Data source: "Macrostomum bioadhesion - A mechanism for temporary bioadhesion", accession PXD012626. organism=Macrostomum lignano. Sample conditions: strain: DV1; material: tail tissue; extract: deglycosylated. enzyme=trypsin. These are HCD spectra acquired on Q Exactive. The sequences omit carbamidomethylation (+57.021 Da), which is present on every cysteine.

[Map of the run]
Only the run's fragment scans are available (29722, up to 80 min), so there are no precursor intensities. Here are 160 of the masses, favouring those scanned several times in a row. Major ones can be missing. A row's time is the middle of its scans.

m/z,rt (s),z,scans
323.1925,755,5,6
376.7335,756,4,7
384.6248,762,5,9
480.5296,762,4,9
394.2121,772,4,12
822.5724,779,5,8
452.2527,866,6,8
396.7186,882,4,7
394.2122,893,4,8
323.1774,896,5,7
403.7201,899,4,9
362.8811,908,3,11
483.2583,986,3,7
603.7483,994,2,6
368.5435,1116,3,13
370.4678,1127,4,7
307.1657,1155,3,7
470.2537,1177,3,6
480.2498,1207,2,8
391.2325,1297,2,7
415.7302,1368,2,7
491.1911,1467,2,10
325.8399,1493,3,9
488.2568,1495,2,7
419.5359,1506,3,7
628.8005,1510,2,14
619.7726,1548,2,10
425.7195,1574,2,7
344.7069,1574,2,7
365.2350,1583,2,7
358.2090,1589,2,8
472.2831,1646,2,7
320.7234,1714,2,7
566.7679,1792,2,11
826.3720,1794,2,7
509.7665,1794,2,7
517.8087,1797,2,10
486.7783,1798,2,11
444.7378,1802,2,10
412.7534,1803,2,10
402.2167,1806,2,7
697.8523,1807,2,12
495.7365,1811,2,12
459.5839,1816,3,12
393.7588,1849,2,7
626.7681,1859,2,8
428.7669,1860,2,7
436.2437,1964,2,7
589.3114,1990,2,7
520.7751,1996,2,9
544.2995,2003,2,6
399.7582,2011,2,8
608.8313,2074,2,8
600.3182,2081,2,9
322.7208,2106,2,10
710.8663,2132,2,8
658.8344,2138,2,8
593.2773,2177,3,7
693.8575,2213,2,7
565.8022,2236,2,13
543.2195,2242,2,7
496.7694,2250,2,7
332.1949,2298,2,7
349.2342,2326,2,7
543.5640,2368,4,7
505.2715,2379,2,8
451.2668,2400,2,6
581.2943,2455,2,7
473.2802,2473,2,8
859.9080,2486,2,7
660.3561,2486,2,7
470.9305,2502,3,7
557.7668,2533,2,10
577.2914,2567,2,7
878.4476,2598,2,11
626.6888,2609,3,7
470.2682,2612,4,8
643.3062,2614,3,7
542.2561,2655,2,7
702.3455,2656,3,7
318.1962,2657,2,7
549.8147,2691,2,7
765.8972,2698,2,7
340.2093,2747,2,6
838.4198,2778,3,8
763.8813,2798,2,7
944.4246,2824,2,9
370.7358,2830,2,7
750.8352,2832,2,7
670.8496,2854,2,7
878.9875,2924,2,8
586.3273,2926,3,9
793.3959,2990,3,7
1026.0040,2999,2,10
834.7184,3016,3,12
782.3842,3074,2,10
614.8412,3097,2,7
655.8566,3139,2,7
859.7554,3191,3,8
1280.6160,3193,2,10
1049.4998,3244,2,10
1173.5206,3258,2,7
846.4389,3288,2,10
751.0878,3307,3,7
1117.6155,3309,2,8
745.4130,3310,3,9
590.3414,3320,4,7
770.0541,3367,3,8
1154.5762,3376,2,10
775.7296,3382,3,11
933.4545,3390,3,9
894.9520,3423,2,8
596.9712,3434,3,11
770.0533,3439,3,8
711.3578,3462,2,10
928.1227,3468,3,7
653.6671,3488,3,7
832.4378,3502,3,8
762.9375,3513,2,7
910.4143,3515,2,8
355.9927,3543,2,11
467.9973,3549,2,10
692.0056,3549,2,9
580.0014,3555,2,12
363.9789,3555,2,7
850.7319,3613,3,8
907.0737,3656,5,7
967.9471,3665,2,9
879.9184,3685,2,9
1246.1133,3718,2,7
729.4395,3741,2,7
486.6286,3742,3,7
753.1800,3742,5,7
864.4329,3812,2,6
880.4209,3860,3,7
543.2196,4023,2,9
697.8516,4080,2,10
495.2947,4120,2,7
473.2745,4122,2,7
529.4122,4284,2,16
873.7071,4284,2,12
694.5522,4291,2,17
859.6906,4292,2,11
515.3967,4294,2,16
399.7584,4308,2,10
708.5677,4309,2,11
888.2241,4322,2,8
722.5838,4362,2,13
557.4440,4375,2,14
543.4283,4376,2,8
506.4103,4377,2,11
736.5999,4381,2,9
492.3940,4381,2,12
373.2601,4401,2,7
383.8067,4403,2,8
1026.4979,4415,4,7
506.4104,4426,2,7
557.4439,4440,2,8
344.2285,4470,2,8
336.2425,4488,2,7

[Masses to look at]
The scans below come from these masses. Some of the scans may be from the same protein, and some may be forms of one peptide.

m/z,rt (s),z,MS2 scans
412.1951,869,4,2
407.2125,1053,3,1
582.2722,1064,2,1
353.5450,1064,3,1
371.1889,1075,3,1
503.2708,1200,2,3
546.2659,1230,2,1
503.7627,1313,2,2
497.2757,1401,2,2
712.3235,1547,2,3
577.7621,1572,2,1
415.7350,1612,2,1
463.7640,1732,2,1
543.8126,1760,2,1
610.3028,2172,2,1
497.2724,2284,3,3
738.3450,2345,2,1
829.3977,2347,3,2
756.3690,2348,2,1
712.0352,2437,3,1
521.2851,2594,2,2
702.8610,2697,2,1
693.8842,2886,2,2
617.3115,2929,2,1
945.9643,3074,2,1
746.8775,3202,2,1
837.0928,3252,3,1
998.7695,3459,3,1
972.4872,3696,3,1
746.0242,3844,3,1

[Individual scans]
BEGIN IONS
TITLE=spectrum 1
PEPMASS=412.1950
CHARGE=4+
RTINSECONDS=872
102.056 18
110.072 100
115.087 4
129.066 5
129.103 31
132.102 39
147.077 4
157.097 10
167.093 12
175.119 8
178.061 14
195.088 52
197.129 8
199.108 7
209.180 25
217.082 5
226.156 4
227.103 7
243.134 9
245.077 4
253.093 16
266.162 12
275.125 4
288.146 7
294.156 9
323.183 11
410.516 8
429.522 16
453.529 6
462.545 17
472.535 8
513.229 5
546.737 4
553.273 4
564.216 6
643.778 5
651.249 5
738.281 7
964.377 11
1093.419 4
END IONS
Best hit: not identified

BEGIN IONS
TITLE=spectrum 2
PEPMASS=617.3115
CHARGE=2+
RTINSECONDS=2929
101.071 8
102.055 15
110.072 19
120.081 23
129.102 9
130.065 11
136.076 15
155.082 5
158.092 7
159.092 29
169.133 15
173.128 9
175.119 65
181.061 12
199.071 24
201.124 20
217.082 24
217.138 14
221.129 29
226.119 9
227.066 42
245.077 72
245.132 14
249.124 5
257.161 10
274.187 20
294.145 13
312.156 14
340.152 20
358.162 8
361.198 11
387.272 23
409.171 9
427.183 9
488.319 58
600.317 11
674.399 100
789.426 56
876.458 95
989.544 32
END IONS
Best hit: EDLSDWTLVR
Estimated probability: 0.99
Could also be: n/a
From: IF rod domain-containing protein (BOX15_Mlig002432g2, A0A267DRI3)
Fragment matches: 102.055 a1, 158.092 y1-NH3, 159.092 imm(W), 173.128 internal-LS-CO, 175.119 y1, 201.124 internal-LS, 217.082 a2, 227.066 b2-H2O, 245.077 b2, 257.161 y2-NH3, 274.187 y2, 340.152 b3-H2O, 358.162 b3, 387.272 y3, 427.183 b4-H2O, 488.319 y4, 674.399 y5, 789.426 y6, 876.458 y7, 989.544 y8

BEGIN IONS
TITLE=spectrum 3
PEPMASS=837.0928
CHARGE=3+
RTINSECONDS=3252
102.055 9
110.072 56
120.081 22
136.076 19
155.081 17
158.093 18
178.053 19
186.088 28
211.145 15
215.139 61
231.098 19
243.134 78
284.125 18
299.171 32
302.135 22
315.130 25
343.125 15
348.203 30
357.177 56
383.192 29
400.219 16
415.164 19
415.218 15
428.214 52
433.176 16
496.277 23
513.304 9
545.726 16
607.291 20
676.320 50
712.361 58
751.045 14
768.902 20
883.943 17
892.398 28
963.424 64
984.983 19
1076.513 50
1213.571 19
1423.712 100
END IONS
Best hit: LENALMATEIPLHIATDNLNCR
Estimated probability: 0.99
Could also be: n/a
From: Tektin (A0A1I8IVP9)
Fragment matches: 102.055 imm(E), 110.072 imm(H), 158.093 y1-NH3, 186.088 internal-NA, 211.145 internal-IP, 215.139 a2, 231.098 internal-TE, 243.134 b2, 284.125 internal-ATE-H2O, 299.171 internal-NAL, 302.135 internal-ATE, 315.130 internal-ENA, 348.203 internal-PLH, 357.177 b3, 400.219 a4, 415.218 internal-ATEI, 428.214 b4, 433.176 internal-MATE, 607.291 y10^2, 676.320 y5, 712.361 y12^2, 768.902 y13^2, 883.943 y15^2, 892.398 y7, 963.424 y8, 984.983 y17^2, 1076.513 y9, 1213.571 y10, 1423.712 y12

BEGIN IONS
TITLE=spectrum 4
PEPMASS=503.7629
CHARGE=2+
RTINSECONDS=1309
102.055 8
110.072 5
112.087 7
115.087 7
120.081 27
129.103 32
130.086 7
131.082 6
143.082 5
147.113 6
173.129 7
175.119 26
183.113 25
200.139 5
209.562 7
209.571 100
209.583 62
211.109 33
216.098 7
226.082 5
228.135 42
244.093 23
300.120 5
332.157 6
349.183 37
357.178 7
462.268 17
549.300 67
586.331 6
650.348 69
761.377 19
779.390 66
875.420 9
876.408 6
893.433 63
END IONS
Best hit: INQ[+0.9840]TSISSR
Estimated probability: 0.99
Could also be: n/a
From: IF rod domain-containing protein (BOX15_Mlig002432g2, A0A267DRI3)
Fragment matches: 112.087 imm(R-NH3), 175.119 y1, 200.139 a2, 211.109 b2-NH3, 216.098 internal-NQ[+0.9840]-CO, 228.135 b2, 244.093 internal-NQ[+0.9840], 332.157 y3-NH3, 349.183 y3, 357.178 b3, 462.268 y4, 549.300 y5, 650.348 y6, 761.377 y7-H2O, 779.390 y7, 875.420 y8-H2O, 876.408 y8-NH3, 893.433 y8

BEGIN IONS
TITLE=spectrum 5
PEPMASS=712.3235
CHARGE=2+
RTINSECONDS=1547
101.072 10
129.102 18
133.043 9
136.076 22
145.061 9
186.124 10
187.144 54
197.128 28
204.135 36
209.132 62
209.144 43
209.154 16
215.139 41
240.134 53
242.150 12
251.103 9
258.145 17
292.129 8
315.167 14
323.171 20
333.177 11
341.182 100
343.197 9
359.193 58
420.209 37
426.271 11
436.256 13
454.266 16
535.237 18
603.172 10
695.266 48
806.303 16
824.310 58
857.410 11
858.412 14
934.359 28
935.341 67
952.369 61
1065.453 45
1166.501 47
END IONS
Best hit: GSITIQECDSEGK
Estimated probability: 0.99
Could also be: n/a
From: IF rod domain-containing protein (BOX15_Mlig002432g2, A0A267DRI3)
Fragment matches: 101.072 imm(Q), 129.102 y1-H2O, 133.043 imm(C(cam)), 145.061 b2, 186.124 y2-H2O, 187.144 internal-IT-CO, 197.128 internal-IT-H2O, 204.135 y2, 215.139 internal-IT, 240.134 b3-H2O, 242.150 internal-IQ, 258.145 b3, 315.167 y3-H2O, 333.177 y3, 341.182 b4-H2O, 343.197 internal-TIQ, 359.193 b4, 420.209 y4, 454.266 b5-H2O, 535.237 y5, 695.266 y6, 806.303 y7-H2O, 824.310 y7, 934.359 y8-H2O, 935.341 y8-NH3, 952.369 y8, 1065.453 y9, 1166.501 y10

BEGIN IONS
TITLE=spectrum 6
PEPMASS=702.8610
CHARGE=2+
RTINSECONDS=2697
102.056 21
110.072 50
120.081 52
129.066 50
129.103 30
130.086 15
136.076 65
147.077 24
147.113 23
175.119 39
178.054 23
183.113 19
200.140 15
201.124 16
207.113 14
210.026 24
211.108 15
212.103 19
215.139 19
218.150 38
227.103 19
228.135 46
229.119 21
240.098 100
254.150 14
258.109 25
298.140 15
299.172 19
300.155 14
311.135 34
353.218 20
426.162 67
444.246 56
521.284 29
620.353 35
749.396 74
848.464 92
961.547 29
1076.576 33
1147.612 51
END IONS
Best hit: EQADIVEVAFQR
Estimated probability: 0.99
Could also be: n/a
From: Tektin (A0A1I8IVP9)
Fragment matches: 102.056 a1, 120.081 imm(F), 175.119 y1, 201.124 internal-DI-CO, 229.119 internal-DI, 240.098 b2-H2O, 258.109 b2, 300.155 internal-ADI, 311.135 b3-H2O, 426.162 b4-H2O, 521.284 y4, 620.353 y5, 749.396 y6, 848.464 y7, 961.547 y8, 1076.576 y9, 1147.612 y10

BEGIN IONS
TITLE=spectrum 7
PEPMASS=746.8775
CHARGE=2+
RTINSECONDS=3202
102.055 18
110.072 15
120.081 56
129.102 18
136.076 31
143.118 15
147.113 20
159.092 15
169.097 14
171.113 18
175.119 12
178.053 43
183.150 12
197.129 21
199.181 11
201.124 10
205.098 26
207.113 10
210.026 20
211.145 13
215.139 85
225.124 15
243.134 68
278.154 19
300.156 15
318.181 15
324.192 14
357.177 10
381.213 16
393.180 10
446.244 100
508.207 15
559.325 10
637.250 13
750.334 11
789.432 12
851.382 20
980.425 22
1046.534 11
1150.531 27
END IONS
Best hit: FGLEGAEVMIPAMK
Estimated probability: 0.90
Could also be: n/a
From: 2-oxoglutarate dehydrogenase, mitochondrial (A0A1I8G180)
Fragment matches: 102.055 imm(E), 120.081 imm(F), 129.102 y1-H2O, 147.113 y1, 205.098 b2, 278.154 y2, 300.156 internal-GLE, 318.181 b3, 357.177 internal-GLEG, 446.244 y4, 559.325 y5, 789.432 y7, 1046.534 y10

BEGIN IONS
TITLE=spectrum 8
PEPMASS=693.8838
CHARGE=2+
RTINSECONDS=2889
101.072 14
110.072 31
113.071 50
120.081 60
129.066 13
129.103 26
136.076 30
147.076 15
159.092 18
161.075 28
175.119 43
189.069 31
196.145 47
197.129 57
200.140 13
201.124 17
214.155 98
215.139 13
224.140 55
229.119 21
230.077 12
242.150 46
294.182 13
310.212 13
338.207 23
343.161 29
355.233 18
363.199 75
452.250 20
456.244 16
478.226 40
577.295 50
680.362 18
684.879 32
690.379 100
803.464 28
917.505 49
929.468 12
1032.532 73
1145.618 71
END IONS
Best hit: QLIDNILVDTSR
Estimated probability: 0.99
Could also be: n/a
From: Tektin (A0A1I8IVP9)
Fragment matches: 101.072 a1, 175.119 y1, 201.124 internal-ID-CO, 214.155 a2, 224.140 b2-H2O, 229.119 internal-ID, 230.077 internal-DN, 242.150 b2, 338.207 b3-NH3, 343.161 internal-IDN, 355.233 b3, 363.199 y3, 452.250 b4-H2O, 456.244 internal-LIDN, 478.226 y4, 577.295 y5, 680.362 b6-NH3, 684.879 prec-H2O^2, 690.379 y6, 803.464 y7, 917.505 y8, 1032.532 y9, 1145.618 y10

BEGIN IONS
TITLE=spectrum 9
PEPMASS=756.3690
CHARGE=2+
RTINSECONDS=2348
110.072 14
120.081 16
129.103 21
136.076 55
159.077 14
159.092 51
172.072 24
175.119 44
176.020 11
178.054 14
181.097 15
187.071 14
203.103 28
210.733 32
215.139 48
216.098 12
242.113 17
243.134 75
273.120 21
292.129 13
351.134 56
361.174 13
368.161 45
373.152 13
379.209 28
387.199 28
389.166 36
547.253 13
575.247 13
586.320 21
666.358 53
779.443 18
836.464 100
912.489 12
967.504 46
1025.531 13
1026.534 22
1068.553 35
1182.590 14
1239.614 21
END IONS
Best hit: GNTGNTMGISTVGFR
Estimated probability: 0.99
Could also be: n/a
From: Tektin (A0A1I8IVP9)
Fragment matches: 120.081 imm(F), 172.072 b2, 175.119 y1, 273.120 b3, 379.209 y3, 666.358 y6, 779.443 y7, 836.464 y8, 967.504 y9, 1068.553 y10, 1182.590 y11, 1239.614 y12

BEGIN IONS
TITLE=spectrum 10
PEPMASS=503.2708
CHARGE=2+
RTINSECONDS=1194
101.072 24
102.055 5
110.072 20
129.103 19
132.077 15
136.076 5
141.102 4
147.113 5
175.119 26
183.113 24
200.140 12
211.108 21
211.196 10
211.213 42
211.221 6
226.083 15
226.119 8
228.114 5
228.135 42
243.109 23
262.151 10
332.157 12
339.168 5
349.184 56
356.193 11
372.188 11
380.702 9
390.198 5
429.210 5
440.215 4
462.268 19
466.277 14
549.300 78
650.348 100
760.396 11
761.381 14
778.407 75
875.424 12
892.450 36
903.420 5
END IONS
Compared with scan 4, the neutral mass is about 0.98 Da lighter. Shared peaks include scan 4's b2, y1, y3, y4, y5 and y6. Moved by the same mass: that scan's b3 to 356.193, y7 to 778.407, y8 to 892.450.
Best hit: INQTSISSR
Estimated probability: 0.99
Could also be: n/a
From: IF rod domain-containing protein (BOX15_Mlig002432g2, A0A267DRI3)
Fragment matches: 101.072 imm(Q), 175.119 y1, 200.140 a2, 211.108 b2-NH3, 228.135 b2, 243.109 internal-NQ, 262.151 y2, 332.157 y3-NH3, 339.168 b3-NH3, 349.184 y3, 356.193 b3, 380.702 y7-H2O^2, 440.215 b4-NH3, 462.268 y4, 549.300 y5, 650.348 y6, 760.396 y7-H2O, 761.381 y7-NH3, 778.407 y7, 875.424 y8-NH3, 892.450 y8

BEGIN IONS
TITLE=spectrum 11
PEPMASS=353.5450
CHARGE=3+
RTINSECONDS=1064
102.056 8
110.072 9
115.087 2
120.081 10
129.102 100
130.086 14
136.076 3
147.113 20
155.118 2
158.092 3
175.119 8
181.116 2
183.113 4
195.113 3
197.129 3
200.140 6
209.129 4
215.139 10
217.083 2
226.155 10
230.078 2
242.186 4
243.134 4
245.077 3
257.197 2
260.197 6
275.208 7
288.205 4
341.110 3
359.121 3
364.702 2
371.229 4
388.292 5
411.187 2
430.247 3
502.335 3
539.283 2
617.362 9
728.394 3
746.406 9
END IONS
Best hit: AKLEDNLKK
Estimated probability: 0.99
Could also be: n/a
From: Tektin (A0A1I8IVP9)
Fragment matches: 102.056 imm(E), 129.102 y1-H2O, 130.086 y1-NH3, 147.113 y1, 183.113 b2-NH3, 200.140 b2, 257.197 y2-H2O, 275.208 y2, 341.110 internal-EDN-H2O, 359.121 internal-EDN, 364.702 y6-H2O^2, 371.229 internal-KLE, 388.292 y3, 430.247 y7^2, 502.335 y4, 539.283 b5-H2O, 617.362 y5, 728.394 y6-H2O, 746.406 y6

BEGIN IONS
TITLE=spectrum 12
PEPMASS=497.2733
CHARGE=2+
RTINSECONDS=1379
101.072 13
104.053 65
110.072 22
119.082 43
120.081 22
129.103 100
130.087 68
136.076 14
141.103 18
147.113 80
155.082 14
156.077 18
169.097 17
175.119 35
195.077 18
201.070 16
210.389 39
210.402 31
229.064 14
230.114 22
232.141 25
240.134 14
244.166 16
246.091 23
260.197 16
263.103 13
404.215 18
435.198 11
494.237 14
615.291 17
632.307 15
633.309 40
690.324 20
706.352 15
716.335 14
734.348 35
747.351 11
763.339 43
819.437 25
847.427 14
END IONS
Best hit: DRYPTTLK
Estimated probability: 0.85
Could also be: anything else (0.15)
From: Tektin (A0A1I8IVP9)
Fragment matches: 129.103 y1-H2O, 130.087 y1-NH3, 136.076 imm(Y), 147.113 y1, 260.197 y2, 435.198 b3, 615.291 b5-H2O, 706.352 a6, 716.335 b6-H2O, 734.348 b6, 819.437 a7, 847.427 b7

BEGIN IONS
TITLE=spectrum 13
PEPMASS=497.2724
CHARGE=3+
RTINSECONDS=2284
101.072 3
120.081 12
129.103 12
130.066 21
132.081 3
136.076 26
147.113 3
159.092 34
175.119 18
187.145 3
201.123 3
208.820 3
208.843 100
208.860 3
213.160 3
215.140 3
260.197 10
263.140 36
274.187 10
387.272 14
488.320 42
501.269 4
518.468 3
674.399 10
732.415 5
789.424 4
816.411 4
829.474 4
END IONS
Compared with scan 2, the neutral mass is about 256.19 Da heavier. Shared peaks include scan 2's y1, y2, y3, y4, y5 and y6. Moved by the same mass: scan 2's b2 to 501.269 (b4 here).
Best hit: KKEDLSDWTLVR
Estimated probability: 0.99
Could also be: n/a
From: IF rod domain-containing protein (BOX15_Mlig002432g2, A0A267DRI3)
Fragment matches: 129.103 b2^2, 159.092 imm(W), 175.119 y1, 274.187 y2, 387.272 y3, 488.320 y4, 501.269 b4, 674.399 y5, 789.424 y6, 816.411 b7

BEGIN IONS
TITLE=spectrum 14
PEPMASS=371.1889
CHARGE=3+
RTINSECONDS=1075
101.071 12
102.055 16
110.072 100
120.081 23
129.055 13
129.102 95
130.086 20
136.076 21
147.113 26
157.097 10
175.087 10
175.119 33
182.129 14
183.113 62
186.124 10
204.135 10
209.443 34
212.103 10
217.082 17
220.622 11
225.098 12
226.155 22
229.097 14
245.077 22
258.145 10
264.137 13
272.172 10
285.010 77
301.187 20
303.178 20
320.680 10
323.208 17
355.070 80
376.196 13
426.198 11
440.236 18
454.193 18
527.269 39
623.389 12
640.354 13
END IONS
Best hit: QVDELSHQR
Estimated probability: 0.99
Could also be: n/a
From: Reverse transcriptase (A0A1I8HXB3)
Fragment matches: 101.071 a1, 102.055 imm(E), 110.072 imm(H), 175.119 y1, 220.622 y3^2, 264.137 y4^2, 303.178 y2, 320.680 y5^2, 376.196 y6-H2O^2, 440.236 y3, 454.193 b4-H2O, 527.269 y4, 640.354 y5

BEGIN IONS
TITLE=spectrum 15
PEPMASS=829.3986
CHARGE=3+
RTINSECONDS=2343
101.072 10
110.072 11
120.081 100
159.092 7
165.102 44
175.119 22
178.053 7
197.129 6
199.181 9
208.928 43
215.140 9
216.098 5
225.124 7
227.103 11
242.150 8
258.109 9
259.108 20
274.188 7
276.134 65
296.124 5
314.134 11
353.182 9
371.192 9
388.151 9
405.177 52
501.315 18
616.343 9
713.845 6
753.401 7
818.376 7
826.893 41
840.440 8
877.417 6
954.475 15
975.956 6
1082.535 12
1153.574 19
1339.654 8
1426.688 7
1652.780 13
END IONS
Best hit: FQEIQSTPESWAQNSHDNIVR
Estimated probability: 0.99
Could also be: n/a
From: Tektin (A0A1I8IVP9)
Fragment matches: 101.072 imm(Q), 110.072 imm(H), 120.081 imm(F), 159.092 imm(W), 175.119 y1, 216.098 internal-QS, 227.103 internal-PE, 242.150 internal-IQ, 258.109 internal-QE, 259.108 b2-NH3, 274.188 y2, 276.134 b2, 296.124 internal-PES-H2O, 314.134 internal-PES, 353.182 internal-QEI-H2O, 371.192 internal-QEI, 388.151 b3-NH3, 405.177 b3, 501.315 y4, 616.343 y5, 713.845 y12^2, 753.401 y6, 818.376 y14-NH3^2, 826.893 y14^2, 840.440 y7, 877.417 y15^2, 954.475 y8, 975.956 y17-H2O^2, 1082.535 y9, 1153.574 y10, 1339.654 y11, 1426.688 y12, 1652.780 y14

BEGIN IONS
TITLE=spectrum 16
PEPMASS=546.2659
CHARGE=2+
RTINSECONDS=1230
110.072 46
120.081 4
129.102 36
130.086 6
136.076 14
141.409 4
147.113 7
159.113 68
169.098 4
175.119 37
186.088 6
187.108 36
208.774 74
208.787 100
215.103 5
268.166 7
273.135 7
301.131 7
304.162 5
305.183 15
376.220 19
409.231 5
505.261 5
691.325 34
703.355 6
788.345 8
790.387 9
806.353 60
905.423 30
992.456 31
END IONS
Best hit: VSVDGEEAGTK
Estimated probability: 0.99
Could also be: n/a
From: rRNA 2'-O-methyltransferase fibrillarin (BOX15_Mlig001519g3, A0A267FMC5)
Fragment matches: 129.102 y1-H2O, 130.086 y1-NH3, 147.113 y1, 159.113 a2, 169.098 b2-H2O, 187.108 b2, 215.103 internal-VD, 268.166 b3-H2O, 305.183 y3, 376.220 y4, 505.261 y5, 691.325 y7, 788.345 y8-H2O, 806.353 y8, 905.423 y9, 992.456 y10

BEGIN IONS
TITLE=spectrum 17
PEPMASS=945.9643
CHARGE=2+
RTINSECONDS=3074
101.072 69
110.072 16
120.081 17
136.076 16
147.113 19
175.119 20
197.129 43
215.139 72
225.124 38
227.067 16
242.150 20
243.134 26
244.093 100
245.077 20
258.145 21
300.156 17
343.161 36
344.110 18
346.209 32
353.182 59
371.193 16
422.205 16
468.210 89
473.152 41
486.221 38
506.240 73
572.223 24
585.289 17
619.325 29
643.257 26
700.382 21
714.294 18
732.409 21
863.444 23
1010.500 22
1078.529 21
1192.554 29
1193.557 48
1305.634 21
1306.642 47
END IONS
Best hit: EIQDVLDETDLLCAQK at M+1
Estimated probability: 0.99
Could also be: n/a
From: Tektin (A0A1I8IVP9)
Fragment matches: 101.072 imm(Q), 147.113 y1, 215.139 a2, 225.124 b2-H2O, 227.067 internal-DE-H2O, 242.150 internal-IQ, 243.134 b2, 244.093 internal-QD, 245.077 internal-DE, 258.145 y2-NH3, 343.161 internal-QDV, 346.209 y3, 353.182 b3-H2O, 371.193 b3, 468.210 b4-H2O, 486.221 b4, 506.240 y4, 585.289 b5, 619.325 y5, 732.409 y6, 1192.554 y10, 1193.557 y10 13C, 1305.634 y11, 1306.642 y11 13C

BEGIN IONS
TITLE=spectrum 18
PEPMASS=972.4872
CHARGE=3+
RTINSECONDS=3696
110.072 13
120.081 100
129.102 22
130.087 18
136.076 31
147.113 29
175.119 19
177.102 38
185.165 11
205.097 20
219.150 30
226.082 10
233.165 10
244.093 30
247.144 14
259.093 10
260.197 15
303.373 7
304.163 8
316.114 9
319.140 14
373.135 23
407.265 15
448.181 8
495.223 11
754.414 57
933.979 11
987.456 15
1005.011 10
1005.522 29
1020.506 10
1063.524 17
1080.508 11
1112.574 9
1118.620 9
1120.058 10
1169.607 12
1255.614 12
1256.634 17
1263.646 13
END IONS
Best hit: none found

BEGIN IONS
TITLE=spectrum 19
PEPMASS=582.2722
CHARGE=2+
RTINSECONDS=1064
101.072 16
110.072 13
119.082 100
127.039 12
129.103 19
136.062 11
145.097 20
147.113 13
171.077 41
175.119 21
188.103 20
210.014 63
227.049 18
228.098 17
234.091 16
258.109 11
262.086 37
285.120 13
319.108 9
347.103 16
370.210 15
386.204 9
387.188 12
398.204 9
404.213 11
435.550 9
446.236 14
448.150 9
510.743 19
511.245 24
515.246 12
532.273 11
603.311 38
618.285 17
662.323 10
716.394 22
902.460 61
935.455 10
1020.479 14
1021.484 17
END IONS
Best hit: TCGEIAQQEK
Estimated probability: 0.99
Could also be: n/a
From: Tektin (A0A1I8IVP9)
Fragment matches: 101.072 imm(Q), 129.103 y1-H2O, 147.113 y1, 234.091 a2, 262.086 b2, 319.108 b3, 347.103 internal-CGE, 386.204 y3-H2O, 387.188 y3-NH3, 404.213 y3, 448.150 b4, 515.246 y4-NH3, 532.273 y4, 603.311 y5, 716.394 y6, 902.460 y8

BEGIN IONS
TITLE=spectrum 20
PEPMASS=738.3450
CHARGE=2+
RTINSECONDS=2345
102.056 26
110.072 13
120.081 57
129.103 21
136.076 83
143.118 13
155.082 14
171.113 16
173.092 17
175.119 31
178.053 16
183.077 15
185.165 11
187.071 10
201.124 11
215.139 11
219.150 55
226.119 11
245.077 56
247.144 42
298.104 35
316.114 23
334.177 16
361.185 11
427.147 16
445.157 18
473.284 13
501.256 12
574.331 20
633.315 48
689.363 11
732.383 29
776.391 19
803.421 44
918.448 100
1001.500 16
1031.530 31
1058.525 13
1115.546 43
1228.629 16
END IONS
Best hit: EADEIDAVCANLR
Estimated probability: 0.99
Could also be: n/a
From: Tektin (A0A1I8IVP9)
Fragment matches: 102.056 a1, 143.118 internal-AV-CO, 171.113 internal-AV, 173.092 a2, 175.119 y1, 183.077 b2-H2O, 187.071 internal-AD, 245.077 internal-DE, 298.104 b3-H2O, 316.114 b3, 427.147 b4-H2O, 445.157 b4, 473.284 y4, 633.315 y5, 732.383 y6, 803.421 y7, 918.448 y8, 1031.530 y9
Another precursor seems to contribute: FVIGGPQSDAGLTGR, 2+, precursor 737.89. Ions: 247.144 b2, 574.331 y6, 689.363 y7, 776.391 y8, 1001.500 y10, 1058.525 y11, 1115.546 y12, 1228.629 y13

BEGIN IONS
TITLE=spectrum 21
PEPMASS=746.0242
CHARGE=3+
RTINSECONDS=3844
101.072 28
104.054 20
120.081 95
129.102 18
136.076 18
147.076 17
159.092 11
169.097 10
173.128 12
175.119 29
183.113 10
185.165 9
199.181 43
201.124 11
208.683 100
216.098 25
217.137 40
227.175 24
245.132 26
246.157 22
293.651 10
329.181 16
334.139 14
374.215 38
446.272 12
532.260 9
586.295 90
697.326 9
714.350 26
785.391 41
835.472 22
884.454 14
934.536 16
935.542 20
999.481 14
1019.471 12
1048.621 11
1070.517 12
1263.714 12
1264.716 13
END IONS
Best hit: MLVGMVDCIFADVAQPDQAR
Estimated probability: 0.99
Could also be: n/a
From: rRNA 2'-O-methyltransferase fibrillarin (BOX15_Mlig001519g3, A0A267FMC5)
Fragment matches: 101.072 imm(Q), 104.054 imm(M), 120.081 imm(F), 175.119 y1, 217.137 a2, 245.132 b2, 246.157 y2, 293.651 y5^2, 334.139 internal-FAD, 374.215 y3, 532.260 b5, 586.295 y5, 697.326 y6-NH3, 714.350 y6, 785.391 y7, 884.454 y8, 999.481 y9, 1019.471 b9, 1070.517 y10

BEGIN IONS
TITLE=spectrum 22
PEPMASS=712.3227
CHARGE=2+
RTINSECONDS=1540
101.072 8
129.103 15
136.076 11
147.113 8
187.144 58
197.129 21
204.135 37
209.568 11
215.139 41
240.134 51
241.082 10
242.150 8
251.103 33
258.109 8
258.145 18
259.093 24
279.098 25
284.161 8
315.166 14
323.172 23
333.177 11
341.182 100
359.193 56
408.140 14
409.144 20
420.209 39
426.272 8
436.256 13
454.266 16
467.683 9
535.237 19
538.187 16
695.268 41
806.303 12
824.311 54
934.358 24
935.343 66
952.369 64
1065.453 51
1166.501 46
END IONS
The same precursor as scan 5 and at about the same time. Shared peaks include scan 5's y3, y4, y5, y6, y7, y8, y9 and y10.
Best hit: GSITIQECDSEGK
Estimated probability: 0.99
Could also be: n/a
From: IF rod domain-containing protein (BOX15_Mlig002432g2, A0A267DRI3)
Fragment matches: 101.072 imm(Q), 129.103 y1-H2O, 147.113 y1, 187.144 internal-IT-CO, 197.129 internal-IT-H2O, 204.135 y2, 215.139 internal-IT, 240.134 b3-H2O, 242.150 internal-IQ, 258.109 internal-QE, 258.145 b3, 315.166 y3-H2O, 333.177 y3, 341.182 b4-H2O, 359.193 b4, 420.209 y4, 454.266 b5-H2O, 467.683 y8-H2O^2, 535.237 y5, 695.268 y6, 806.303 y7-H2O, 824.311 y7, 934.358 y8-H2O, 935.343 y8-NH3, 952.369 y8, 1065.453 y9, 1166.501 y10

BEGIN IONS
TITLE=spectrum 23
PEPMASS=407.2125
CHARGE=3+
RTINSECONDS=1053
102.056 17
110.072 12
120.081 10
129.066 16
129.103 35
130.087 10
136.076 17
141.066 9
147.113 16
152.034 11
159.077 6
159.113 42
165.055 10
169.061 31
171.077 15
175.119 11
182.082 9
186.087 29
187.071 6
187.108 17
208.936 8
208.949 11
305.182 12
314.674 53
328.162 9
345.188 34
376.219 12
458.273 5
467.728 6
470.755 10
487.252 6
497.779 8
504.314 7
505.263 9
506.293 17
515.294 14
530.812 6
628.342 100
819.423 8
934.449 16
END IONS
Best hit: no confident match

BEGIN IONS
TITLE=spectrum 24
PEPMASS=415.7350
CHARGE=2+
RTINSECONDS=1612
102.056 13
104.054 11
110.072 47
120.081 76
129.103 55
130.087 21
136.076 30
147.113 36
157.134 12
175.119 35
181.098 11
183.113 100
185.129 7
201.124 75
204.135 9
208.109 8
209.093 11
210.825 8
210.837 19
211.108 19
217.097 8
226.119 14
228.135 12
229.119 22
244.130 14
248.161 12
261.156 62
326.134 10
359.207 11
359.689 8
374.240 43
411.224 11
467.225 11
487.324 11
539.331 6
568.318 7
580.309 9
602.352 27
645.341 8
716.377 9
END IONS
Best hit: EVDIINK
Estimated probability: 0.95
Could also be: n/a
From: Tektin (A0A1I8IVP9)
Fragment matches: 102.056 a1, 129.103 y1-H2O, 130.087 y1-NH3, 147.113 y1, 201.124 a2, 211.108 b2-H2O, 229.119 b2, 244.130 y2-NH3, 261.156 y2, 326.134 b3-H2O, 374.240 y3, 487.324 y4, 602.352 y5

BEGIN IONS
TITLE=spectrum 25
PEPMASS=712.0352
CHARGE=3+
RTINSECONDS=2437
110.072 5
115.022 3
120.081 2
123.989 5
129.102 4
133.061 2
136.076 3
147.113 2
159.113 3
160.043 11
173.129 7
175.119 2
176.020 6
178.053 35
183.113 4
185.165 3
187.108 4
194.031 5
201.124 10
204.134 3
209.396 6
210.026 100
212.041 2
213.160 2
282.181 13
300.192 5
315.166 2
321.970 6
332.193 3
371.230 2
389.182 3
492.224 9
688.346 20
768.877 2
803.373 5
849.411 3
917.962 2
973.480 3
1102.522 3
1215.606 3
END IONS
Best hit: ISVLANPSHLEAVDPVCQGK
Estimated probability: 0.99
Could also be: n/a
From: 2-oxoglutarate dehydrogenase, mitochondrial (A0A1I8G180)
Fragment matches: 110.072 imm(H), 129.102 y1-H2O, 147.113 y1, 173.129 a2, 183.113 b2-H2O, 187.108 y2-NH3, 201.124 b2, 204.134 y2, 282.181 b3-H2O, 300.192 b3, 315.166 y3-NH3, 332.193 y3, 371.230 internal-SVLA, 492.224 y4, 688.346 y6, 768.877 y14^2, 803.373 y7, 917.962 y17^2, 973.480 y9, 1102.522 y10, 1215.606 y11

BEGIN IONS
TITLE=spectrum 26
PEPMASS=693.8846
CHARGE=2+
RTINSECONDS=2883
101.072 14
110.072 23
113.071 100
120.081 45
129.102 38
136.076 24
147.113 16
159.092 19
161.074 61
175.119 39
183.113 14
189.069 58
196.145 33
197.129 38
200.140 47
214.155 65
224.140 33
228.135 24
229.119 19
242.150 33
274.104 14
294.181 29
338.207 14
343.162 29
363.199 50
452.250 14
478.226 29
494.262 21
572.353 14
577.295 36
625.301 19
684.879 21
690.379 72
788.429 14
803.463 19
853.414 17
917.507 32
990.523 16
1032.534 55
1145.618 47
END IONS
The same precursor as scan 8 and at about the same time. Shared peaks include scan 8's y3, y4, y5, y6, y7, y8, y9 and y10.
Best hit: QLIDNILVDTSR
Estimated probability: 0.99
Could also be: n/a
From: Tektin (A0A1I8IVP9)
Fragment matches: 101.072 a1, 175.119 y1, 200.140 internal-NI-CO, 214.155 a2, 224.140 b2-H2O, 228.135 internal-NI, 229.119 internal-ID, 242.150 b2, 338.207 b3-NH3, 343.162 internal-IDN, 363.199 y3, 452.250 b4-H2O, 478.226 y4, 577.295 y5, 684.879 prec-H2O^2, 690.379 y6, 803.463 y7, 917.507 y8, 1032.534 y9, 1145.618 y10

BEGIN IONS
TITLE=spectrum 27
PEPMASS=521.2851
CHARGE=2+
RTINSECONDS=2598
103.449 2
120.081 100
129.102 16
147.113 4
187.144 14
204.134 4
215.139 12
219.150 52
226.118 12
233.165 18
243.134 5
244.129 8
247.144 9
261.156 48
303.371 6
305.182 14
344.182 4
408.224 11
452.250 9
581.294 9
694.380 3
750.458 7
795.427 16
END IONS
Best hit: FVTLEFTGK
Estimated probability: 0.99
Could also be: n/a
From: IF rod domain-containing protein (BOX15_Mlig002432g2, A0A267DRI3)
Fragment matches: 120.081 imm(F), 129.102 y1-H2O, 147.113 y1, 187.144 internal-TL-CO, 204.134 y2, 215.139 internal-TL, 219.150 a2, 243.134 internal-LE, 247.144 b2, 305.182 y3, 344.182 internal-TLE, 452.250 y4, 581.294 y5, 694.380 y6, 795.427 y7

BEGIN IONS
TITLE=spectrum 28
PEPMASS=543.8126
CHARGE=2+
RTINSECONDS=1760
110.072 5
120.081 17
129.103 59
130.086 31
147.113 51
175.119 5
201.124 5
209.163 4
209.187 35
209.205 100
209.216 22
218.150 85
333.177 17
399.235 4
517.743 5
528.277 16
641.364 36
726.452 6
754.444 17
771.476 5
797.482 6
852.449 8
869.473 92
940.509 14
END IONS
Best hit: RIEELIDAK
Estimated probability: 0.99
Could also be: n/a
From: Tektin (A0A1I8IVP9)
Fragment matches: 129.103 y1-H2O, 130.086 y1-NH3, 147.113 y1, 201.124 y2-NH3, 218.150 y2, 333.177 y3, 399.235 b3, 528.277 b4, 641.364 b5, 726.452 a6, 754.444 b6, 852.449 b7-NH3, 869.473 b7, 940.509 b8

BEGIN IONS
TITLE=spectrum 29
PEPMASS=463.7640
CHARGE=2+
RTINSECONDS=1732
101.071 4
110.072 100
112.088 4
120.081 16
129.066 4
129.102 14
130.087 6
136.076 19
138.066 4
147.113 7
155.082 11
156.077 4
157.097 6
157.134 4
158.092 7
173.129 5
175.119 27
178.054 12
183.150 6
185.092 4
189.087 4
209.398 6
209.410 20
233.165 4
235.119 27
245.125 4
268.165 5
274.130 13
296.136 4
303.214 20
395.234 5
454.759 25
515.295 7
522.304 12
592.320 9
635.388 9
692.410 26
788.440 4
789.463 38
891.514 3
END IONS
Best hit: HPGIFISR
Estimated probability: 0.99
Could also be: n/a
From: rRNA 2'-O-methyltransferase fibrillarin (BOX15_Mlig001519g3, A0A267FMC5)
Fragment matches: 110.072 imm(H), 112.088 imm(R-NH3), 120.081 imm(F), 155.082 internal-PG, 158.092 y1-NH3, 175.119 y1, 235.119 b2, 245.125 y2-NH3, 268.165 internal-PGI, 274.130 b3-H2O, 395.234 y7^2, 454.759 prec-H2O^2, 522.304 y4, 635.388 y5, 692.410 y6, 789.463 y7

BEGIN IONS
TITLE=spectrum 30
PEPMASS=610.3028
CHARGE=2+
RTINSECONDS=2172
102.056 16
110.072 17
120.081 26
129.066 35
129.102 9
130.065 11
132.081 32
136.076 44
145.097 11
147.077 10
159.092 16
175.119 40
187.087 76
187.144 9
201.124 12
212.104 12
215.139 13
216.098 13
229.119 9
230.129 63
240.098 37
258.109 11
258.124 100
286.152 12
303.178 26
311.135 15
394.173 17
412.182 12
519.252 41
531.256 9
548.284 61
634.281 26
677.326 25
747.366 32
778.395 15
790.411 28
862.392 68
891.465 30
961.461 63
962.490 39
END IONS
Best hit: EQATLEPFER
Estimated probability: 0.99
Could also be: n/a
From: rRNA 2'-O-methyltransferase fibrillarin (BOX15_Mlig001519g3, A0A267FMC5)
Fragment matches: 102.056 a1, 120.081 imm(F), 175.119 y1, 240.098 b2-H2O, 258.109 b2, 286.152 y2-H2O, 311.135 b3-H2O, 412.182 b4-H2O, 531.256 y4-NH3, 548.284 y4, 677.326 y5, 790.411 y6, 891.465 y7, 962.490 y8

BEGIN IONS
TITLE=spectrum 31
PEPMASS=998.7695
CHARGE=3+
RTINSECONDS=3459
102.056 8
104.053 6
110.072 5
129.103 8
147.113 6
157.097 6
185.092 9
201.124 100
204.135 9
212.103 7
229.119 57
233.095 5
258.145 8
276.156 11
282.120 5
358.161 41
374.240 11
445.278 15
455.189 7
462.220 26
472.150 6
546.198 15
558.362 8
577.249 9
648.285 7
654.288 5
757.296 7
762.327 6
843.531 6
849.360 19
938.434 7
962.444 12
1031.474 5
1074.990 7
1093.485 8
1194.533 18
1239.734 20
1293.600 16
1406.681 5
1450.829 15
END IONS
Best hit: DLEMNDQSWGMGSHIVTMLSNADGEEK
Estimated probability: 0.99
Could also be: n/a
From: IF rod domain-containing protein (BOX15_Mlig002432g2, A0A267DRI3)
Fragment matches: 102.056 imm(E), 104.053 imm(M), 110.072 imm(H), 129.103 y1-H2O, 147.113 y1, 201.124 a2, 229.119 b2, 233.095 internal-TM, 258.145 y2-H2O, 276.156 y2, 282.120 internal-GSH, 358.161 b3, 462.220 y4, 577.249 y5, 648.285 y6, 762.327 y7, 849.360 y8, 938.434 y18^2, 962.444 y9, 1031.474 y19^2, 1074.990 y20^2, 1093.485 y10, 1194.533 y11, 1293.600 y12, 1406.681 y13
Another precursor seems to contribute: SPSCNPNPAEVTALIAGLGK, 2+, precursor 998.51. Ions: 185.092 b2, 204.135 y2, 374.240 y4, 445.278 y5, 546.198 b5, 558.362 y6, 757.296 b7, 843.531 y9, 1239.734 y13, 1450.829 y15

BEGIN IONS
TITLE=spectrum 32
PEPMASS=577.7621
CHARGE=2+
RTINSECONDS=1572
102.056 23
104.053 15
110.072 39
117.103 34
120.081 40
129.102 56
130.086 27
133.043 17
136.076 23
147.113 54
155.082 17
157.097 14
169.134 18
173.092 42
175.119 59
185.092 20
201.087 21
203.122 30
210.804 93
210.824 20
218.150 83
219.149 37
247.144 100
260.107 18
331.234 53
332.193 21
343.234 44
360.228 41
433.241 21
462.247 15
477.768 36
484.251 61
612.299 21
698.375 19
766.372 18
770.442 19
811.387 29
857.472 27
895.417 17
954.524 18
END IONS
Best hit: VCEDAFTNAK
Estimated probability: 0.99
Could also be: n/a
From: 2-oxoglutarate dehydrogenase, mitochondrial (A0A1I8G180)
Fragment matches: 102.056 imm(E), 120.081 imm(F), 129.102 y1-H2O, 130.086 y1-NH3, 133.043 imm(C(cam)), 147.113 y1, 218.150 y2, 260.107 b2, 332.193 y3, 433.241 y4, 766.372 y7, 895.417 y8

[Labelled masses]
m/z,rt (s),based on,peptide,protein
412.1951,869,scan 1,unknown,-
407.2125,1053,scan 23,unknown,-
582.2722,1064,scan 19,TCGEIAQQEK,Tektin (A0A1I8IVP9)
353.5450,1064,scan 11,AKLEDNLKK,Tektin (A0A1I8IVP9)
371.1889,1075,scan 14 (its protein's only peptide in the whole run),QVDELSHQR,Reverse transcriptase (A0A1I8HXB3) (rests on one peptide)
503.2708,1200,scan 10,INQTSISSR,IF rod domain-containing protein (A0A267DRI3)
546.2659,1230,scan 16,VSVDGEEAGTK,rRNA 2'-O-methyltransferase fibrillarin (A0A267FMC5)
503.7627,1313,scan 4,INQ[+0.9840]TSISSR,IF rod domain-containing protein (A0A267DRI3)
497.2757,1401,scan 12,DRYPTTLK,Tektin (A0A1I8IVP9)
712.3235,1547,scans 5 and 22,GSITIQECDSEGK,IF rod domain-containing protein (A0A267DRI3)
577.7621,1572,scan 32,VCEDAFTNAK,"2-oxoglutarate dehydrogenase, mitochondrial (A0A1I8G180)"
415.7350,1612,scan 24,EVDIINK,Tektin (A0A1I8IVP9)
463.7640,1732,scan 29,HPGIFISR,rRNA 2'-O-methyltransferase fibrillarin (A0A267FMC5)
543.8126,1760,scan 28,RIEELIDAK,Tektin (A0A1I8IVP9)
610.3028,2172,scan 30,EQATLEPFER,rRNA 2'-O-methyltransferase fibrillarin (A0A267FMC5)
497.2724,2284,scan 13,KKEDLSDWTLVR,IF rod domain-containing protein (A0A267DRI3)
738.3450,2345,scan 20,EADEIDAVCANLR,Tektin (A0A1I8IVP9)
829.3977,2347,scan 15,FQEIQSTPESWAQNSHDNIVR,Tektin (A0A1I8IVP9)
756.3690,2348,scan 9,GNTGNTMGISTVGFR,Tektin (A0A1I8IVP9)
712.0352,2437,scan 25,ISVLANPSHLEAVDPVCQGK,"2-oxoglutarate dehydrogenase, mitochondrial (A0A1I8G180)"
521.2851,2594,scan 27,FVTLEFTGK,IF rod domain-containing protein (A0A267DRI3)
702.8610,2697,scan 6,EQADIVEVAFQR,Tektin (A0A1I8IVP9)
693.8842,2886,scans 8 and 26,QLIDNILVDTSR,Tektin (A0A1I8IVP9)
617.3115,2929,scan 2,EDLSDWTLVR,IF rod domain-containing protein (A0A267DRI3)
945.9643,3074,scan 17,EIQDVLDETDLLCAQK at M+1,Tektin (A0A1I8IVP9)
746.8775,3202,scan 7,FGLEGAEVMIPAMK,"2-oxoglutarate dehydrogenase, mitochondrial (A0A1I8G180)"
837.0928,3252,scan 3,LENALMATEIPLHIATDNLNCR,Tektin (A0A1I8IVP9)
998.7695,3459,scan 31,DLEMNDQSWGMGSHIVTMLSNADGEEK,IF rod domain-containing protein (A0A267DRI3)
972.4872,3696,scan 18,unknown,-
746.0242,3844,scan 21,MLVGMVDCIFADVAQPDQAR,rRNA 2'-O-methyltransferase fibrillarin (A0A267FMC5)

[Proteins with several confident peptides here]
- Scans 2, 4, 5, 10, 13, 22, 27 and 31: 6 peptides of IF rod domain-containing protein (BOX15_Mlig002432g2, A0A267DRI3). These scans cover residues 460-468, 530-563 and 603-629 of its 641 residues.
- Scans 3, 6, 8, 9, 11, 12, 15, 17, 19, 20, 24, 26 and 28: 12 peptides of Tektin (A0A1I8IVP9). These scans cover residues 18-32, 105-120, 123-144, 164-170, 205-217, 232-252, 265-276, 280-319 and 420-427 of its 846 residues.
- Scans 7, 25 and 32: 3 peptides of 2-oxoglutarate dehydrogenase, mitochondrial (A0A1I8G180). These scans cover residues 262-275, 352-371 and 549-558 of its 1003 residues.
- Scans 16, 21, 29 and 30: 4 peptides of rRNA 2'-O-methyltransferase fibrillarin (BOX15_Mlig001519g3, A0A267FMC5). These scans cover residues 93-100, 123-133, 227-246 and 297-306 of its 321 residues.